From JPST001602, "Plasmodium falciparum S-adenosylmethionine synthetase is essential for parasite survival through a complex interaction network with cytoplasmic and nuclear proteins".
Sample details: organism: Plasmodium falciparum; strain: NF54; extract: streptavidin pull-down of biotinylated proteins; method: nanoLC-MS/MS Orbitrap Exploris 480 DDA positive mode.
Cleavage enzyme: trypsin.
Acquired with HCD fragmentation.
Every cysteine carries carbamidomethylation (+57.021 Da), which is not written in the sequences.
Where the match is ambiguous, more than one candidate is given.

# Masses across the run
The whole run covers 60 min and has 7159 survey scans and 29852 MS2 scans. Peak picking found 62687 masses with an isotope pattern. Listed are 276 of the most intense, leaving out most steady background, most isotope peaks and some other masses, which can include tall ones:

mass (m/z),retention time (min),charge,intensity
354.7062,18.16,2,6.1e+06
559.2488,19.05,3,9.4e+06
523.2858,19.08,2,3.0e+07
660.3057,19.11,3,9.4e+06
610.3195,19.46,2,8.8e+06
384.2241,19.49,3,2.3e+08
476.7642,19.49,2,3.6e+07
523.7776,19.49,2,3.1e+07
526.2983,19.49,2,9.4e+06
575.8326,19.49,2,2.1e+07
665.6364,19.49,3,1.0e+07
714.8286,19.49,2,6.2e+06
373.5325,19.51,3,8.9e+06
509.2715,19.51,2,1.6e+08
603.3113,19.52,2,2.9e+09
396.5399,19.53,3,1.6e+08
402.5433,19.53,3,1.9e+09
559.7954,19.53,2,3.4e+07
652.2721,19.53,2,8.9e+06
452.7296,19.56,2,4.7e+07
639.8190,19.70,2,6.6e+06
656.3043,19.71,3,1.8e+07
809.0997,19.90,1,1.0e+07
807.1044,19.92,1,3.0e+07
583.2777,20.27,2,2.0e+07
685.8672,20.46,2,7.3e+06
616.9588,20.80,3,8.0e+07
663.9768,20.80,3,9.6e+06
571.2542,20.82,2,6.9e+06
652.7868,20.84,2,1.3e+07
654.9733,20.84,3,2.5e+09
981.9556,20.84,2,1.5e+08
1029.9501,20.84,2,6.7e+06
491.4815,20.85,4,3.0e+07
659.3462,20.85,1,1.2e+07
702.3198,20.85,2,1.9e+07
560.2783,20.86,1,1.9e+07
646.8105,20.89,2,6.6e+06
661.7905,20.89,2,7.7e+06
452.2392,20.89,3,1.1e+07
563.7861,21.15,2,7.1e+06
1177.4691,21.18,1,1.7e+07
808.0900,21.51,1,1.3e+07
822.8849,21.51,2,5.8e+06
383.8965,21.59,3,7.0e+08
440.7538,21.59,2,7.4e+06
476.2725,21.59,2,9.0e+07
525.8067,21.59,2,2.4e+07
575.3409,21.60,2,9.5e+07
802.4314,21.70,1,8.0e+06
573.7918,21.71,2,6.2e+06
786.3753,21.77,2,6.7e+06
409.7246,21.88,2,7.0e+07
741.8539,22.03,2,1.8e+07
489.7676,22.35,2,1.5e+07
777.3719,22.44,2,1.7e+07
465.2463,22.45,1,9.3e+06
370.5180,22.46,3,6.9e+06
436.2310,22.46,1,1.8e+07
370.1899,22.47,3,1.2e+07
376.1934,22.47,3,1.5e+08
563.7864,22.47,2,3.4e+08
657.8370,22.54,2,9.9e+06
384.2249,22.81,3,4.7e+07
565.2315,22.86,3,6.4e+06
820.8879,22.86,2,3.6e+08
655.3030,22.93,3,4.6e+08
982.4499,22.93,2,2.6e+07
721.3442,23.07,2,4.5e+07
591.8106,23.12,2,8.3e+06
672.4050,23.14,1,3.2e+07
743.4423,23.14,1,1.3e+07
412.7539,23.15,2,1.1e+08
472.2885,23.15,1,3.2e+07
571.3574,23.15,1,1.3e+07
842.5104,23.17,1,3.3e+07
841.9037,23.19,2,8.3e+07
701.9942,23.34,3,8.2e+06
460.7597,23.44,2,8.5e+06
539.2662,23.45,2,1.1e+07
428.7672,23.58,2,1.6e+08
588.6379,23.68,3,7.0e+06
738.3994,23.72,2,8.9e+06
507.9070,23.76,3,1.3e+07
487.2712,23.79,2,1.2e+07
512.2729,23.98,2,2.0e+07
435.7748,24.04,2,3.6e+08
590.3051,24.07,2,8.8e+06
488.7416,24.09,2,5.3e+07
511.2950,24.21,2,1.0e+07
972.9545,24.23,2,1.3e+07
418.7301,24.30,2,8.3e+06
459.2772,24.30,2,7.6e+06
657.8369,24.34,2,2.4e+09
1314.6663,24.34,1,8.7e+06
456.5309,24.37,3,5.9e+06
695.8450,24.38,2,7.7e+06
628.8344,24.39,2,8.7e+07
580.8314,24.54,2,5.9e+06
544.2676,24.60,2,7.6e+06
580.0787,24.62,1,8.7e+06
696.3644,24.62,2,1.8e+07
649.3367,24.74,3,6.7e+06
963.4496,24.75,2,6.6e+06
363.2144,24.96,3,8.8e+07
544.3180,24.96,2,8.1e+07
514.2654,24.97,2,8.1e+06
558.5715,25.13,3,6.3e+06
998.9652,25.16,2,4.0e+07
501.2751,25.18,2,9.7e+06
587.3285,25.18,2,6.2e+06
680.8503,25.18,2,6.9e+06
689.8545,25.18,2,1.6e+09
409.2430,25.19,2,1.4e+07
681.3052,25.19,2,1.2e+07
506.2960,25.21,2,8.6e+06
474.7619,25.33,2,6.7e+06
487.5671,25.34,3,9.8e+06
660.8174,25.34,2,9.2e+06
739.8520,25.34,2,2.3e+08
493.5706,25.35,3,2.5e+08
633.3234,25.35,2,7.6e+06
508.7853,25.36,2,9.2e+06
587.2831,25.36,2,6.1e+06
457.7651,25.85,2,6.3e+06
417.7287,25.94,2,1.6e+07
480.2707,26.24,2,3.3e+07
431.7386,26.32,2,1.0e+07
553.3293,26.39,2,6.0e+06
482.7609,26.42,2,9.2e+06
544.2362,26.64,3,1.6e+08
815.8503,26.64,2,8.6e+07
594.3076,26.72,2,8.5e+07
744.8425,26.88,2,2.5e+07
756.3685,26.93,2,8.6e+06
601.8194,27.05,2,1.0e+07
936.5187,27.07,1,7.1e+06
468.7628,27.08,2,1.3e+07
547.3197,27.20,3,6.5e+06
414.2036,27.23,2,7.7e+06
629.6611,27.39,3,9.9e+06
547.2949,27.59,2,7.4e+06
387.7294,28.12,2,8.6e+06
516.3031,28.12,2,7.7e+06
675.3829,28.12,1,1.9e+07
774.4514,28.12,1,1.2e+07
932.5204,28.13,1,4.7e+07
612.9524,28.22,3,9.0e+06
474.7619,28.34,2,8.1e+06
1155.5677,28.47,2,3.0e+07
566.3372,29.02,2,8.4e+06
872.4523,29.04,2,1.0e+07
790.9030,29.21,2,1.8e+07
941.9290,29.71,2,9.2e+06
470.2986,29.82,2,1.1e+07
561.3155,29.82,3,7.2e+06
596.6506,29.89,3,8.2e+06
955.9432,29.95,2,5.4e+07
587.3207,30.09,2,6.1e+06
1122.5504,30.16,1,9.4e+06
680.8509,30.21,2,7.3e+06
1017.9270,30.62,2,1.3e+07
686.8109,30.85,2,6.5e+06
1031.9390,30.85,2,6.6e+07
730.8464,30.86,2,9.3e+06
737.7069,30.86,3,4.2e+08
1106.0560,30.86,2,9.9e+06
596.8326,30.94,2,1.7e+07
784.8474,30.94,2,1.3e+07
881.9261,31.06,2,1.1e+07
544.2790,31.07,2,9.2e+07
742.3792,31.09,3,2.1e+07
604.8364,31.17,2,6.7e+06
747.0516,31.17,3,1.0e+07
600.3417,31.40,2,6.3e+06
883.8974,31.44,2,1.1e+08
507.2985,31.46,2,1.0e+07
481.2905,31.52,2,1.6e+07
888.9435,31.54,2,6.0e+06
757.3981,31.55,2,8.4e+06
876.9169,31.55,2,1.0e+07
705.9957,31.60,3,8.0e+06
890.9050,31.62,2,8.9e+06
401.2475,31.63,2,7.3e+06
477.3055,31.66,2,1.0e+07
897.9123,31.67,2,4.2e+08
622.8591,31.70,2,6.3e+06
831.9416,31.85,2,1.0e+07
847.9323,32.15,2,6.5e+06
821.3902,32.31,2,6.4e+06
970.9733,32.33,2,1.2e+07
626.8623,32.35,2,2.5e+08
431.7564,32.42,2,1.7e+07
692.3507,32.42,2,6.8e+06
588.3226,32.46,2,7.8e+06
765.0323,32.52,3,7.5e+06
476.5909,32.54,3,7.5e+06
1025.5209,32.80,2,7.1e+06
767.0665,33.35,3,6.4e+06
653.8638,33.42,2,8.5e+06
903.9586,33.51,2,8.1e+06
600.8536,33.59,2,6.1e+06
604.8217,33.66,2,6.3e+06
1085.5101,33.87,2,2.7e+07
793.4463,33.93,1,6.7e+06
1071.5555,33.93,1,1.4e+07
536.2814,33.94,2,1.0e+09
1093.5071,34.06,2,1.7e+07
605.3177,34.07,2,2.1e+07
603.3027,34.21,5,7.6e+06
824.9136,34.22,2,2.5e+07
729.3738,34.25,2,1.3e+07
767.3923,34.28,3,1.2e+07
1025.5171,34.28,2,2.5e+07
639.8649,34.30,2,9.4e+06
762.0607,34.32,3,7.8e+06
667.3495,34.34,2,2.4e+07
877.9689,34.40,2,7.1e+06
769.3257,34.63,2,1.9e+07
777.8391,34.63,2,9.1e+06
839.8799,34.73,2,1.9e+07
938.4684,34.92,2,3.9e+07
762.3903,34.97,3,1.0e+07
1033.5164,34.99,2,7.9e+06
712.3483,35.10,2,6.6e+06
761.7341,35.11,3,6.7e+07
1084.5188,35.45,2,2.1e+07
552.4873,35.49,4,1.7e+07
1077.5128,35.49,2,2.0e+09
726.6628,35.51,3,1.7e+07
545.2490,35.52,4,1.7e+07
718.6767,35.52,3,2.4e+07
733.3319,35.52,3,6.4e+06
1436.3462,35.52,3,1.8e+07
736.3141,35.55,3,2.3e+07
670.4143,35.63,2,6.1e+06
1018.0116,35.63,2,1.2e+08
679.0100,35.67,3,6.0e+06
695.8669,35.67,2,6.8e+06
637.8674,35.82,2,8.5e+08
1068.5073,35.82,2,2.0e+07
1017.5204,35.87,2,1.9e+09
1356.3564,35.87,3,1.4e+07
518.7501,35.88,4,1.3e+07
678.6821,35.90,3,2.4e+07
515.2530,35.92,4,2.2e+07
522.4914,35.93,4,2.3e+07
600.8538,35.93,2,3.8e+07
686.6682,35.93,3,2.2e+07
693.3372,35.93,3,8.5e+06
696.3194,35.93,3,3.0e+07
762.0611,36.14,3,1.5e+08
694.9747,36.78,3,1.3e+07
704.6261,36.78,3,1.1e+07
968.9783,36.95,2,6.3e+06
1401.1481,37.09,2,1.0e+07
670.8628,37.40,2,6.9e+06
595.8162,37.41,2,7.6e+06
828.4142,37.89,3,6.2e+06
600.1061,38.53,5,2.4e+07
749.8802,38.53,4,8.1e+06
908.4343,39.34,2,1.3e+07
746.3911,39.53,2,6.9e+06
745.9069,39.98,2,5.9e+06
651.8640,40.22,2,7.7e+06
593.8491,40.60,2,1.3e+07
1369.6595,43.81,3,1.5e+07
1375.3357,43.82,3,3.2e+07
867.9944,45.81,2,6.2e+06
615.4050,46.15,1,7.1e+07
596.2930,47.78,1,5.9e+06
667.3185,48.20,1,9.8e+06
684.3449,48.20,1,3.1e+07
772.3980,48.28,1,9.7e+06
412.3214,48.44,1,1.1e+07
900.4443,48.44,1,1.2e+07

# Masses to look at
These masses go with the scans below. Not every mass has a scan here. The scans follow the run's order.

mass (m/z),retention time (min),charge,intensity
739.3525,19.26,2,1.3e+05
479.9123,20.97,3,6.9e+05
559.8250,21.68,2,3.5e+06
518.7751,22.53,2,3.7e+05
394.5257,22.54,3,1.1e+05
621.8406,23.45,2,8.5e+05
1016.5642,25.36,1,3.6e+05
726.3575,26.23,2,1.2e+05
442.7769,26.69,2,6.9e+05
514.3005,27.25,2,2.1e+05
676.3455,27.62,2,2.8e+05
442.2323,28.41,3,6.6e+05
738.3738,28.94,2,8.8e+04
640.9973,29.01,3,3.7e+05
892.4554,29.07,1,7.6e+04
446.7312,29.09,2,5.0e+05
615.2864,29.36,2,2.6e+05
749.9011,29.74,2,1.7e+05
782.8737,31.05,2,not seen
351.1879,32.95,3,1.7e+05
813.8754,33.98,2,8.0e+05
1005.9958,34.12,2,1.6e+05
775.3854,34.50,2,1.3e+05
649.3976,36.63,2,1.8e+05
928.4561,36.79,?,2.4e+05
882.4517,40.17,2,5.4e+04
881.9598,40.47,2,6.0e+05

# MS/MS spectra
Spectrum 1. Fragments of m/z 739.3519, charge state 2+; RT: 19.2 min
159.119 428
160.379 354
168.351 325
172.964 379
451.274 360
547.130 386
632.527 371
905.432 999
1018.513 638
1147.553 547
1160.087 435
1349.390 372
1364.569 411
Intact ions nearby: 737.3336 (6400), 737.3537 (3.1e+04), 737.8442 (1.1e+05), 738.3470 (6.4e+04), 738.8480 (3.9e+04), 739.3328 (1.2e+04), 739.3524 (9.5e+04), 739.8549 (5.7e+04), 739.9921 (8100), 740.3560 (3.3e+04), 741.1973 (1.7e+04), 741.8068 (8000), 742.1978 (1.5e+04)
What each peak is:
* 905.432 = y8+
* 1018.513 = y9+
* 1147.553 = y10+
Shortlist:
  IGCELNTNDTVNK (good, 90%)

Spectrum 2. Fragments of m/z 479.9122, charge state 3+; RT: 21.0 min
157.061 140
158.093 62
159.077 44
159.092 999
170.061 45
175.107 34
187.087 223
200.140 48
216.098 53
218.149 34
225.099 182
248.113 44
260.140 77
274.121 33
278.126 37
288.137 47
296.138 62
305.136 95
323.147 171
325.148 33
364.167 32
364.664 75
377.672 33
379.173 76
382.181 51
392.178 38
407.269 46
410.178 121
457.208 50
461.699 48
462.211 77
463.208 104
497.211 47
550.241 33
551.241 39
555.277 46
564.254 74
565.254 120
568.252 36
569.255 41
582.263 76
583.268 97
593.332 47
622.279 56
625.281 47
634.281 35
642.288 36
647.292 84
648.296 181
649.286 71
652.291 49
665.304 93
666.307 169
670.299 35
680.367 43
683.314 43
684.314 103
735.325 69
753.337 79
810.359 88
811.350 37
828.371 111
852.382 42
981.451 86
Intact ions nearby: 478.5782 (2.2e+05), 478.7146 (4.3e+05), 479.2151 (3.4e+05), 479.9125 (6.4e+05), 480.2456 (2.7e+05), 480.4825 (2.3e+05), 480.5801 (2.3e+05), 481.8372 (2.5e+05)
What each peak is:
* 407.269 = y3+
* 593.332 = y5+
* 680.367 = y6+
* 981.451 = y9+
* 555.277 = y10++
* 216.098 = b2+
* 260.140 = y4-NH3++
* 828.371 = b8-NH3+
Shortlist:
  TNIKDGESGEFLK (good, 90%)

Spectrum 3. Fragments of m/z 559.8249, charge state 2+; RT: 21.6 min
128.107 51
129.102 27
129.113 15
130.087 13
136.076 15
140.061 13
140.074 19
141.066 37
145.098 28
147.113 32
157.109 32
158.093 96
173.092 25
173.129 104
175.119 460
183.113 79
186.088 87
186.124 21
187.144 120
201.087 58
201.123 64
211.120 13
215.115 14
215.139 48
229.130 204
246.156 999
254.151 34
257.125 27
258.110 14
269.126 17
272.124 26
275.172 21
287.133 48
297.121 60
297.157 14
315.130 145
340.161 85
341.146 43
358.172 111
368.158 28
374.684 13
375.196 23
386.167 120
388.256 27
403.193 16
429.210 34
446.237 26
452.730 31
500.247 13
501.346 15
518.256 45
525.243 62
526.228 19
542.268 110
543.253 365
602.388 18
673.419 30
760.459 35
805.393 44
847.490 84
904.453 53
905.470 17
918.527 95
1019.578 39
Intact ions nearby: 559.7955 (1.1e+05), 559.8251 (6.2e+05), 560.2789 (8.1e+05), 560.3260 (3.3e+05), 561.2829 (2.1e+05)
What each peak is:
* 147.113 = y1+
* 275.172 = y2+
* 388.256 = y3+
* 602.388 = y5+
* 673.419 = y6+
* 760.459 = y7+
* 847.490 = y8+
* 918.527 = y9+
* 1019.578 = y10+
* 201.123 = b2+
* 129.102 = y1-H2O+
* 130.087 = y1-NH3+
* 183.113 = b2-H2O+
* 254.151 = b3-H2O+
* 173.129 = a2+
Shortlist:
  VTASSATLLQK (good, 90%)

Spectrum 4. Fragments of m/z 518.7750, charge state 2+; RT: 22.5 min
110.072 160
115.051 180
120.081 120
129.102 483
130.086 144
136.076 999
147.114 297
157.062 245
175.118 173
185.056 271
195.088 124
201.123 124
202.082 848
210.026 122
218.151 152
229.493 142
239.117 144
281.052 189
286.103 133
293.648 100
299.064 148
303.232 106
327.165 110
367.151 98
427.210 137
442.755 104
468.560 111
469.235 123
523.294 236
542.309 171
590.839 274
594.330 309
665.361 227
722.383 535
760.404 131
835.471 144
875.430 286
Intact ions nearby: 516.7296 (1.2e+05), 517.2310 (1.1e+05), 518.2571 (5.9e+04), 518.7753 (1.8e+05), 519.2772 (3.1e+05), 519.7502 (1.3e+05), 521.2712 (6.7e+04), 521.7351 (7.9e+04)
What each peak is:
* 147.114 = y1+
* 218.151 = y2+
* 523.294 = y5+
* 594.330 = y6+
* 665.361 = y7+
* 722.383 = y8+
* 835.471 = y9+
* 202.082 = b2+
* 129.102 = y1-H2O+
* 130.086 = y1-NH3+
* 201.123 = y2-NH3+
* 185.056 = b2-NH3+
* 120.081 = imm. F
Shortlist:
  SNLGAAFGTAK (firm, 99%)

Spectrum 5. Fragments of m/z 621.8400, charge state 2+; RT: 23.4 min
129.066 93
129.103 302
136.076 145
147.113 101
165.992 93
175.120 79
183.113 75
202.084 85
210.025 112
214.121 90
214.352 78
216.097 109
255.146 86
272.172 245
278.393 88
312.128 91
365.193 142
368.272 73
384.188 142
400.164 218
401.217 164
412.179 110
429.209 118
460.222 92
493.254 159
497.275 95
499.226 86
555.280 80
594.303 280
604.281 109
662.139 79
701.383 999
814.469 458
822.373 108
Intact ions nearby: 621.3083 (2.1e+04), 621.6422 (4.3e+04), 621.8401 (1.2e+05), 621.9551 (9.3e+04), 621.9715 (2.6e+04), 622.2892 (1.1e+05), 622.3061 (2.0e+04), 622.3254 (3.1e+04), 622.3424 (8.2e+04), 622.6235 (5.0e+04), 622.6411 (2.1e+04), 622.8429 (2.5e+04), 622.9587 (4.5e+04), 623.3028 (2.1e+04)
What each peak is:
* 147.113 = y1+
* 701.383 = y6+
* 814.469 = y7+
* 129.066 = b2+
* 216.097 = b3+
* 429.209 = b5+
* 129.103 = y1-H2O+
* 312.128 = b4-H2O+
* 412.179 = b5-NH3+
* 401.217 = a5+
* 555.280 = internal PENTL
Shortlist:
  AGSNVLPENTLK (good, 90%)

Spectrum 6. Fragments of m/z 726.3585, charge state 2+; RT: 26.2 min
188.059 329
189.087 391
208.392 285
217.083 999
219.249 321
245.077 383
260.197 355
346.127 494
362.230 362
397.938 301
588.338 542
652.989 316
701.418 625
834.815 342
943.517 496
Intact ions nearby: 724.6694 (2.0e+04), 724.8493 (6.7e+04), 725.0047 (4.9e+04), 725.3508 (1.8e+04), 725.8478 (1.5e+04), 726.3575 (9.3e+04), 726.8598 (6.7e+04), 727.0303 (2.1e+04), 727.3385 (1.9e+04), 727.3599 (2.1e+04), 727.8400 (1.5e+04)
What each peak is:
* 260.197 = y2+
* 588.338 = y5+
* 701.418 = y6+
* 943.517 = y8+
* 217.083 = b2+
* 346.127 = b3+
* 189.087 = a2+
* 245.077 = internal DE
Shortlist:
  TDEYNQINDVIK (firm, 99%)

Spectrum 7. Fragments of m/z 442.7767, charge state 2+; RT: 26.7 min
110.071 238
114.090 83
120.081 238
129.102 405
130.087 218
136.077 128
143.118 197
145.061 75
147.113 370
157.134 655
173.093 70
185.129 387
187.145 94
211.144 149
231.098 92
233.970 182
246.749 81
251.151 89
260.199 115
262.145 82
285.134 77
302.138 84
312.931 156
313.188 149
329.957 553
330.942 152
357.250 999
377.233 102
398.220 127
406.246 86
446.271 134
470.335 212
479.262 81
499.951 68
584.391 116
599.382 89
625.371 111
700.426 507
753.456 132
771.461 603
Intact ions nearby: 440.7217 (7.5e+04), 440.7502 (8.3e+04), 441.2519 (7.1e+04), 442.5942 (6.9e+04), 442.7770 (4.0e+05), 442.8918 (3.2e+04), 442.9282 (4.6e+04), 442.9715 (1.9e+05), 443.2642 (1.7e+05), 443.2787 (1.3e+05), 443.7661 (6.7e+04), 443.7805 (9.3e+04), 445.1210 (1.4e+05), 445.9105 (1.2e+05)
What each peak is:
* 147.113 = y1+
* 260.199 = y2+
* 357.250 = y3+
* 470.335 = y4+
* 599.382 = y5+
* 700.426 = y6+
* 771.461 = y7+
* 185.129 = b2+
* 129.102 = y1-H2O+
* 130.087 = y1-NH3+
* 753.456 = y7-H2O+
* 377.233 = y7-H2O++
* 157.134 = a2+
* 173.093 = internal AT
* 211.144 = internal LP
* 231.098 = internal TE
* 302.138 = internal ATE
Shortlist:
  IATELPLK (firm, 99%)

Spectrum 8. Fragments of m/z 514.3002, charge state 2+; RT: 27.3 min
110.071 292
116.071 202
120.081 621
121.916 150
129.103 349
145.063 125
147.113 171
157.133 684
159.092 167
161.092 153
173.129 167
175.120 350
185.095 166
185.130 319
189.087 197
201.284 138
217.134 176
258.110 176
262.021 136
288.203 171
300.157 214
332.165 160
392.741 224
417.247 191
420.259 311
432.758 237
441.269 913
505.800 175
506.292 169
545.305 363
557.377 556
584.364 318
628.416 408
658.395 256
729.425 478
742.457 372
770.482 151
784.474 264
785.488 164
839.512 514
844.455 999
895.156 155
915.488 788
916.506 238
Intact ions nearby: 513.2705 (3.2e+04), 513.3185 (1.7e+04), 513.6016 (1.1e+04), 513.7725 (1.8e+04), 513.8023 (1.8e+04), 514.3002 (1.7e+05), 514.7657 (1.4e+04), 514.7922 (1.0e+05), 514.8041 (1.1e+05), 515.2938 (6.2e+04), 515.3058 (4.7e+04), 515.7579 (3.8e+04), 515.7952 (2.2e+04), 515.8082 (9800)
What each peak is:
* 175.120 = y1+
* 288.203 = y2+
* 628.416 = y5+
* 742.457 = y6+
* 839.512 = y7+
* 420.259 = y7++
* 189.087 = b2+
* 161.092 = a2+
Shortlist:
  STPNLNIIR (firm, 99%)

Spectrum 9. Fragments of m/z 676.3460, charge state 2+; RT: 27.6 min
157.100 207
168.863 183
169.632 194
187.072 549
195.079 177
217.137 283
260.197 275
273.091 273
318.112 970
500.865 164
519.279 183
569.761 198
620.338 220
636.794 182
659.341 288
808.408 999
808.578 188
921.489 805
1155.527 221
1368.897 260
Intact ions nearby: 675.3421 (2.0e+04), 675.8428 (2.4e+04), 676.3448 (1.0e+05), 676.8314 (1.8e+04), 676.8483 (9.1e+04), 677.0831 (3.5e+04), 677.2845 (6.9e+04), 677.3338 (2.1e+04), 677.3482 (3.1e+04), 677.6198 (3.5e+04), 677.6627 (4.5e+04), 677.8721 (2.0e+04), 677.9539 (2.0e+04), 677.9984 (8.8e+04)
What each peak is:
* 260.197 = y2+
* 519.279 = y5+
* 808.408 = y8+
* 921.489 = y9+
* 187.072 = b2+
* 318.112 = b3+
Shortlist:
  DAMILSTTGSDIK (firm, 99%)

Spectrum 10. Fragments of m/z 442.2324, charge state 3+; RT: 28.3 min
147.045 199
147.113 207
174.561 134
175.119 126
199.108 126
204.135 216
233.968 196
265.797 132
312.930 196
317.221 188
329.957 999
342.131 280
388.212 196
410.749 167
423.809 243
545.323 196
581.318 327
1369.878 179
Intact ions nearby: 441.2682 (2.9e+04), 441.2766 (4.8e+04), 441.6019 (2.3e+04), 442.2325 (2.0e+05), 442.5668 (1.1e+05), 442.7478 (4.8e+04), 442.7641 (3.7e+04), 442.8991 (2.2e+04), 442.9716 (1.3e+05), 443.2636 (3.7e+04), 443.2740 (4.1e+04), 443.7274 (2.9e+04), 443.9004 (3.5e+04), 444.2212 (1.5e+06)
What each peak is:
* 147.113 = y1+
* 204.135 = y2+
* 317.221 = y3+
* 545.323 = y5+
* 410.749 = y7++
* 581.318 = y10++
* 342.131 = internal PED
Shortlist:
  YPEDFKLDIGK (firm, 99%)

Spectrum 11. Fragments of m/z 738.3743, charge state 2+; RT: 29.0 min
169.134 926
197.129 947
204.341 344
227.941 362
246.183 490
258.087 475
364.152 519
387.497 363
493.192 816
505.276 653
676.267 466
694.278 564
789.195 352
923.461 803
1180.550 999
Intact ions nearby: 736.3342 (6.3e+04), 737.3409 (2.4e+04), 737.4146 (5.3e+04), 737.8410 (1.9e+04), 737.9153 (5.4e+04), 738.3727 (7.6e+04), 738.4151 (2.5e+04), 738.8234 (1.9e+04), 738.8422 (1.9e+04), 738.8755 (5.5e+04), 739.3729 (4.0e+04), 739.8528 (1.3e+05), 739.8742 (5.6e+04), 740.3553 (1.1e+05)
What each peak is:
* 505.276 = y4+
* 923.461 = y8+
* 1180.550 = y10+
* 197.129 = b2+
* 169.134 = a2+
Shortlist:
  VPVPCPSYAPFNK (good, 90%)

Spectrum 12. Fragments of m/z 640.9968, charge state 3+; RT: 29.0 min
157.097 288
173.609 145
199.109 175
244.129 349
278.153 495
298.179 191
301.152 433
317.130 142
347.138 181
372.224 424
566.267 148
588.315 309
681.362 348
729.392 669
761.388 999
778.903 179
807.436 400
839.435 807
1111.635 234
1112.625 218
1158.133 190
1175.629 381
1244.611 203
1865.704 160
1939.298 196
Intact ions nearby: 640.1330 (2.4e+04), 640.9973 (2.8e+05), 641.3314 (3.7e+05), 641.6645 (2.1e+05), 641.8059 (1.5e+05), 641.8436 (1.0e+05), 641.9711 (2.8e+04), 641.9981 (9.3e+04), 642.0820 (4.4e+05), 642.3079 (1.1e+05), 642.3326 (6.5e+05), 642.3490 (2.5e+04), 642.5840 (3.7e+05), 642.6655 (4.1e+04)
What each peak is:
* 278.153 = y2+
* 1175.629 = y10+
* 588.315 = y10++
* 681.362 = y12++
* 761.388 = y13++
* 839.435 = y15++
* 244.129 = b3+
* 301.152 = b4+
* 1111.635 = y10-CH4SO+
* 157.097 = internal GV
* 317.130 = internal GVC
* 347.138 = internal VCS
Shortlist:
  SGVGVCSVGVM[Oxidation]RPDLIMK (good, 85%)

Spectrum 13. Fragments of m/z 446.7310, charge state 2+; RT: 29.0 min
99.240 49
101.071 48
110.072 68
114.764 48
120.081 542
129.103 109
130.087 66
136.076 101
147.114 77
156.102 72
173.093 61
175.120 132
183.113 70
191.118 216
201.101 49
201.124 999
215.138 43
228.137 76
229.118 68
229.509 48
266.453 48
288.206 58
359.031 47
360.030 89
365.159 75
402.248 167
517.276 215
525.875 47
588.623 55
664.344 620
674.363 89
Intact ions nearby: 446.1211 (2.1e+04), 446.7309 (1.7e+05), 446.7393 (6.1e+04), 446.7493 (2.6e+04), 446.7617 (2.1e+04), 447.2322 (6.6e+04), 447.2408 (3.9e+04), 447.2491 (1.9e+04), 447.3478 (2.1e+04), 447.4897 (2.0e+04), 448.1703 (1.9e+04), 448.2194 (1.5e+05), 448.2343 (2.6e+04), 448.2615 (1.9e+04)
What each peak is:
* 175.120 = y1+
* 288.206 = y2+
* 402.248 = y3+
* 517.276 = y4+
* 664.344 = y5+
* 229.118 = b2+
* 201.124 = a2+
* 228.137 = internal NI
* 120.081 = imm. F
Shortlist:
  DIFDNIR (firm, 99%)

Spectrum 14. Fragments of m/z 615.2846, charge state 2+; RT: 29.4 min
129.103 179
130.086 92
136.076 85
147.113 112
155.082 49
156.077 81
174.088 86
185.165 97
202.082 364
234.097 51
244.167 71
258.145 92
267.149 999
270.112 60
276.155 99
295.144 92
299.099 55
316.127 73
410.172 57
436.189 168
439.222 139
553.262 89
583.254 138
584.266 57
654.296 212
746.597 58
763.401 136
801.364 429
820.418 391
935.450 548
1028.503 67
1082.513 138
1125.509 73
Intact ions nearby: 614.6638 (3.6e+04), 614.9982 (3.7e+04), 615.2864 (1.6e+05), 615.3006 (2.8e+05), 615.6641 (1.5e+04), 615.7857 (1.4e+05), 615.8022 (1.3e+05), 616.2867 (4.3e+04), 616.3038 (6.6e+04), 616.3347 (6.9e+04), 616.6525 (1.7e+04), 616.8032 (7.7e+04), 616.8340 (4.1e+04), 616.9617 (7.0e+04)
What each peak is:
* 147.113 = y1+
* 276.155 = y2+
* 436.189 = y3+
* 583.254 = y4+
* 654.296 = y5+
* 801.364 = y6+
* 1028.503 = y8+
* 202.082 = b2+
* 316.127 = b3+
* 129.103 = y1-H2O+
* 130.086 = y1-NH3+
* 258.145 = y2-H2O+
* 299.099 = b3-NH3+
* 174.088 = a2+
Shortlist:
  NSNIFAFCEK (firm, 99%)
Probable second peptide in the scan: FFDGPLNYEK/2 at m/z 615.30, with b2+ 295.144, b3+ 410.172, y3+ 439.222, y4+ 553.262, y6+ 763.401, y7+ 820.418, y8+ 935.450, y9+ 1082.513

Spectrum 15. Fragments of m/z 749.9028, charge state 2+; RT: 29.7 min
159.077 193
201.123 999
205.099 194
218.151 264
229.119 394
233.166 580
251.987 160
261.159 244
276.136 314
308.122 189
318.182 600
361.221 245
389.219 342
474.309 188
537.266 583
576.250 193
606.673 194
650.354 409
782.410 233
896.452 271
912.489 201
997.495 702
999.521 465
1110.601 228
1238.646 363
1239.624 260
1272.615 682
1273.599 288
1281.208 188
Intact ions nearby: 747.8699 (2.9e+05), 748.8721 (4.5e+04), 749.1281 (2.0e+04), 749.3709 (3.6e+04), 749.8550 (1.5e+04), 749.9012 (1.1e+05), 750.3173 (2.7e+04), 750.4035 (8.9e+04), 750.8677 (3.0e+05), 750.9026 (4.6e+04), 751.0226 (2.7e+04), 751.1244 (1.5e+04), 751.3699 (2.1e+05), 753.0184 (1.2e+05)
What each peak is:
* 782.410 = y7+
* 896.452 = y8+
* 997.495 = y9+
* 1110.601 = y10+
* 1238.646 = y12+
* 261.159 = b2+
* 318.182 = b3+
* 389.219 = b4+
* 1239.624 = b12+
* 233.166 = a2+
* 276.136 = internal FGA
Shortlist:
  IFGAITNYGNTSIK (firm, 99%)

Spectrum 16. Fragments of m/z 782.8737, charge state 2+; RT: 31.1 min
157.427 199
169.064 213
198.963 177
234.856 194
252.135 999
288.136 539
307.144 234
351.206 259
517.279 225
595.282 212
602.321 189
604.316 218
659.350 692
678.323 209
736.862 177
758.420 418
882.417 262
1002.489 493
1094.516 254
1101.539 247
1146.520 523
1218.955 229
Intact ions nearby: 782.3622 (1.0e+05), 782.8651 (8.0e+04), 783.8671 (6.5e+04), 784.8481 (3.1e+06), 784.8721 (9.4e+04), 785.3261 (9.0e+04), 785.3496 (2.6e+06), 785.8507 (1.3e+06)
What each peak is:
* 307.144 = y2+
* 517.279 = y4+
* 604.316 = y5+
* 882.417 = y7+
* 1146.520 = y9+
* 288.136 = b3-H2O+
Shortlist:
  GTFLYTYDSPICK (good, 90%)

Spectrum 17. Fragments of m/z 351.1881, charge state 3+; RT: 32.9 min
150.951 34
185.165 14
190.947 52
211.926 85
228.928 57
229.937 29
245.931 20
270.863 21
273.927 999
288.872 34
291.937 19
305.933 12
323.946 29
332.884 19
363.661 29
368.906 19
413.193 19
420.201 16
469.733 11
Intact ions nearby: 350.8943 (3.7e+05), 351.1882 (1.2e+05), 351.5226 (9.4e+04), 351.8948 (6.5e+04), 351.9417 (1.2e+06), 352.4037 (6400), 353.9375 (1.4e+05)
What each peak is: none made
Shortlist: not identified

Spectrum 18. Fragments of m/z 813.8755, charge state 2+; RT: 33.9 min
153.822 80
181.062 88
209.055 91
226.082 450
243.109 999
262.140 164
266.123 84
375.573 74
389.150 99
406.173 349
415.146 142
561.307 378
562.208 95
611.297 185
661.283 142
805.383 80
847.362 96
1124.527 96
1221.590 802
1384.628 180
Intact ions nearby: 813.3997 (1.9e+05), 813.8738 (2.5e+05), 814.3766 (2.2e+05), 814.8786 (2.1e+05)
What each peak is:
* 262.140 = y2+
* 561.307 = y4+
* 1124.527 = y9+
* 1221.590 = y10+
* 611.297 = y10++
* 1384.628 = y11+
* 243.109 = b2+
* 406.173 = b3+
* 226.082 = b2-NH3+
* 389.150 = b3-NH3+
* 415.146 = internal PSDD
* 661.283 = internal PSDDFV
Shortlist:
  NQYPSDDFVWLDK (good, 90%)

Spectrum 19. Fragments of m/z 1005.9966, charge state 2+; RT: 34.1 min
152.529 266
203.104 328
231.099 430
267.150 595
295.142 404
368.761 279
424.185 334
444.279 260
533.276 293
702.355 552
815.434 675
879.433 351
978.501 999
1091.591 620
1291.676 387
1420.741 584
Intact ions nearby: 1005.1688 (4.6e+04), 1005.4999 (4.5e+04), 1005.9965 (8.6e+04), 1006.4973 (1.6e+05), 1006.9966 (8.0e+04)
What each peak is:
* 702.355 = y6+
* 815.434 = y7+
* 978.501 = y8+
* 1091.591 = y9+
* 1291.676 = y11+
* 1420.741 = y12+
* 231.099 = b2+
* 203.104 = a2+
Shortlist:
  TEGTAMESLLYLNNNNVK (good, 90%)

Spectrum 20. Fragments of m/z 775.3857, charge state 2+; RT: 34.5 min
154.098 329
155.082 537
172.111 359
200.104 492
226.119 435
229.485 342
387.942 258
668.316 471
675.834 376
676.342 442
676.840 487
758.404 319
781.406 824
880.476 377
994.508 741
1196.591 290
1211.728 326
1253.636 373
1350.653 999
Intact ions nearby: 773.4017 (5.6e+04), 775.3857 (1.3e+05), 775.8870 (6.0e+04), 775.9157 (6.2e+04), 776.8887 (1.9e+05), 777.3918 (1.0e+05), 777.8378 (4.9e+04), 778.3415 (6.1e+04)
What each peak is:
* 668.316 = y5+
* 781.406 = y6+
* 880.476 = y7+
* 994.508 = y8+
* 1196.591 = y10+
* 1253.636 = y11+
* 1350.653 = y12+
* 675.834 = y12++
* 200.104 = b2+
* 172.111 = a2+
* 155.082 = internal PG
* 226.119 = internal APG
* 676.342 = y12++ isotope
* 676.840 = y12++ 2nd isotope
Shortlist:
  QAPGAMNVLCGLYR (good, 95%)

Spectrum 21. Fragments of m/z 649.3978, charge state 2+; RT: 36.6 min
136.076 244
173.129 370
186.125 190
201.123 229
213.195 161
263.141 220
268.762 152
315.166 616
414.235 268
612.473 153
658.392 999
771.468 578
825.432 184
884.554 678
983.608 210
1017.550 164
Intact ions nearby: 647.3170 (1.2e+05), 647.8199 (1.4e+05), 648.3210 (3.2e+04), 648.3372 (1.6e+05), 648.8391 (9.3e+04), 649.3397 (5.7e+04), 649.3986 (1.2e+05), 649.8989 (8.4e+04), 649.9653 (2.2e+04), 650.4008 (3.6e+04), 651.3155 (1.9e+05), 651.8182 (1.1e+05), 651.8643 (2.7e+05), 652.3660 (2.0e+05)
What each peak is:
* 658.392 = y6+
* 771.468 = y7+
* 884.554 = y8+
* 983.608 = y9+
* 201.123 = b2+
* 315.166 = b3+
* 414.235 = b4+
* 173.129 = a2+
Shortlist:
  SLNVLLPTAITR (good, 90%)

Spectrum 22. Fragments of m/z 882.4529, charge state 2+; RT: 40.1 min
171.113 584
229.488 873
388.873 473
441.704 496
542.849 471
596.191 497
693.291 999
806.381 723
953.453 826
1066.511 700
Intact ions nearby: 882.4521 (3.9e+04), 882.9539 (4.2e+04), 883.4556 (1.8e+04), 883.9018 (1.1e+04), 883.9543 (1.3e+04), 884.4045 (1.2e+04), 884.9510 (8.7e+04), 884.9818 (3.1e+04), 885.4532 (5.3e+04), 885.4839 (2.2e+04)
What each peak is:
* 693.291 = y6+
* 806.381 = y7+
* 953.453 = y8+
* 1066.511 = y9+
* 171.113 = b2+
Shortlist:
  GLLGEEVLFLN[Deamidated]DCVGK (good, 85%)

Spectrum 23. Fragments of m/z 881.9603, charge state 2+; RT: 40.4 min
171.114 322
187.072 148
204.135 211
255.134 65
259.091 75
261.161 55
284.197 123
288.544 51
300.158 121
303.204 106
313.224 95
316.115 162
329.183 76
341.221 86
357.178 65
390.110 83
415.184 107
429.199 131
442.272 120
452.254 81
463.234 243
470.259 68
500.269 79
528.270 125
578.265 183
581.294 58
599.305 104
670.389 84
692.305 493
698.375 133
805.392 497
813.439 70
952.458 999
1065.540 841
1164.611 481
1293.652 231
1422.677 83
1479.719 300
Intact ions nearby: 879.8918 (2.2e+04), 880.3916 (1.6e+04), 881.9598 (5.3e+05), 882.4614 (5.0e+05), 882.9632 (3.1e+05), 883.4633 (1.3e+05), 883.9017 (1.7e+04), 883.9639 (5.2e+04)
Compared with scan 22, the neutral mass is about 0.99 Da lighter. Shared peaks include scan 22's b2+. Shifted by that mass: that scan's y6+ to 692.305, y7+ to 805.392, y8+ to 952.458, y9+ to 1065.540.
What each peak is:
* 204.135 = y2+
* 303.204 = y3+
* 463.234 = y4+
* 578.265 = y5+
* 692.305 = y6+
* 805.392 = y7+
* 952.458 = y8+
* 1065.540 = y9+
* 1164.611 = y10+
* 1293.652 = y11+
* 1479.719 = y13+
* 171.114 = b2+
* 284.197 = b3+
* 341.221 = b4+
* 470.259 = b5+
* 599.305 = b6+
* 698.375 = b7+
* 452.254 = b5-H2O+
* 581.294 = b6-H2O+
* 313.224 = a4+
* 187.072 = internal GE
* 259.091 = internal EE
* 261.161 = internal LF
* 300.158 = internal LGE
* 316.115 = internal GEE
* 390.110 = internal NDC
* 415.184 = internal GEEV
* 429.199 = internal LGEE
Shortlist:
  GLLGEEVLFLNDCVGK (firm, 99%)

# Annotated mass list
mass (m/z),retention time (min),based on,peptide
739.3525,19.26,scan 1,IGCELNTNDTVNK
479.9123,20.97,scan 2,TNIKDGESGEFLK
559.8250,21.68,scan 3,VTASSATLLQK
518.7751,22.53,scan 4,SNLGAAFGTAK
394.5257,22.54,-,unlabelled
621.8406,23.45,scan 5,AGSNVLPENTLK
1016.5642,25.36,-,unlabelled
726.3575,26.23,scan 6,TDEYNQINDVIK
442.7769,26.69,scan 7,IATELPLK
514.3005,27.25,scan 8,STPNLNIIR
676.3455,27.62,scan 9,DAMILSTTGSDIK
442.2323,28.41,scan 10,YPEDFKLDIGK
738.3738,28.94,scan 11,VPVPCPSYAPFNK
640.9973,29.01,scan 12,SGVGVCSVGVM[Oxidation]RPDLIMK
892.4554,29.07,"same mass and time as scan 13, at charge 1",DIFDNIR
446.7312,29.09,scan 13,DIFDNIR
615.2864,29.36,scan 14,NSNIFAFCEK
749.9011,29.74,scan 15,IFGAITNYGNTSIK
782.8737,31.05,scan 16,GTFLYTYDSPICK
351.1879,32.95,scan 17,unlabelled
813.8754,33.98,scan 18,NQYPSDDFVWLDK
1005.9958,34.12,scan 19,TEGTAMESLLYLNNNNVK
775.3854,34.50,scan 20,QAPGAMNVLCGLYR
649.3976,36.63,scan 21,SLNVLLPTAITR
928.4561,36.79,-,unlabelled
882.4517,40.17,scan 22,GLLGEEVLFLN[Deamidated]DCVGK
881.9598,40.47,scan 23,GLLGEEVLFLNDCVGK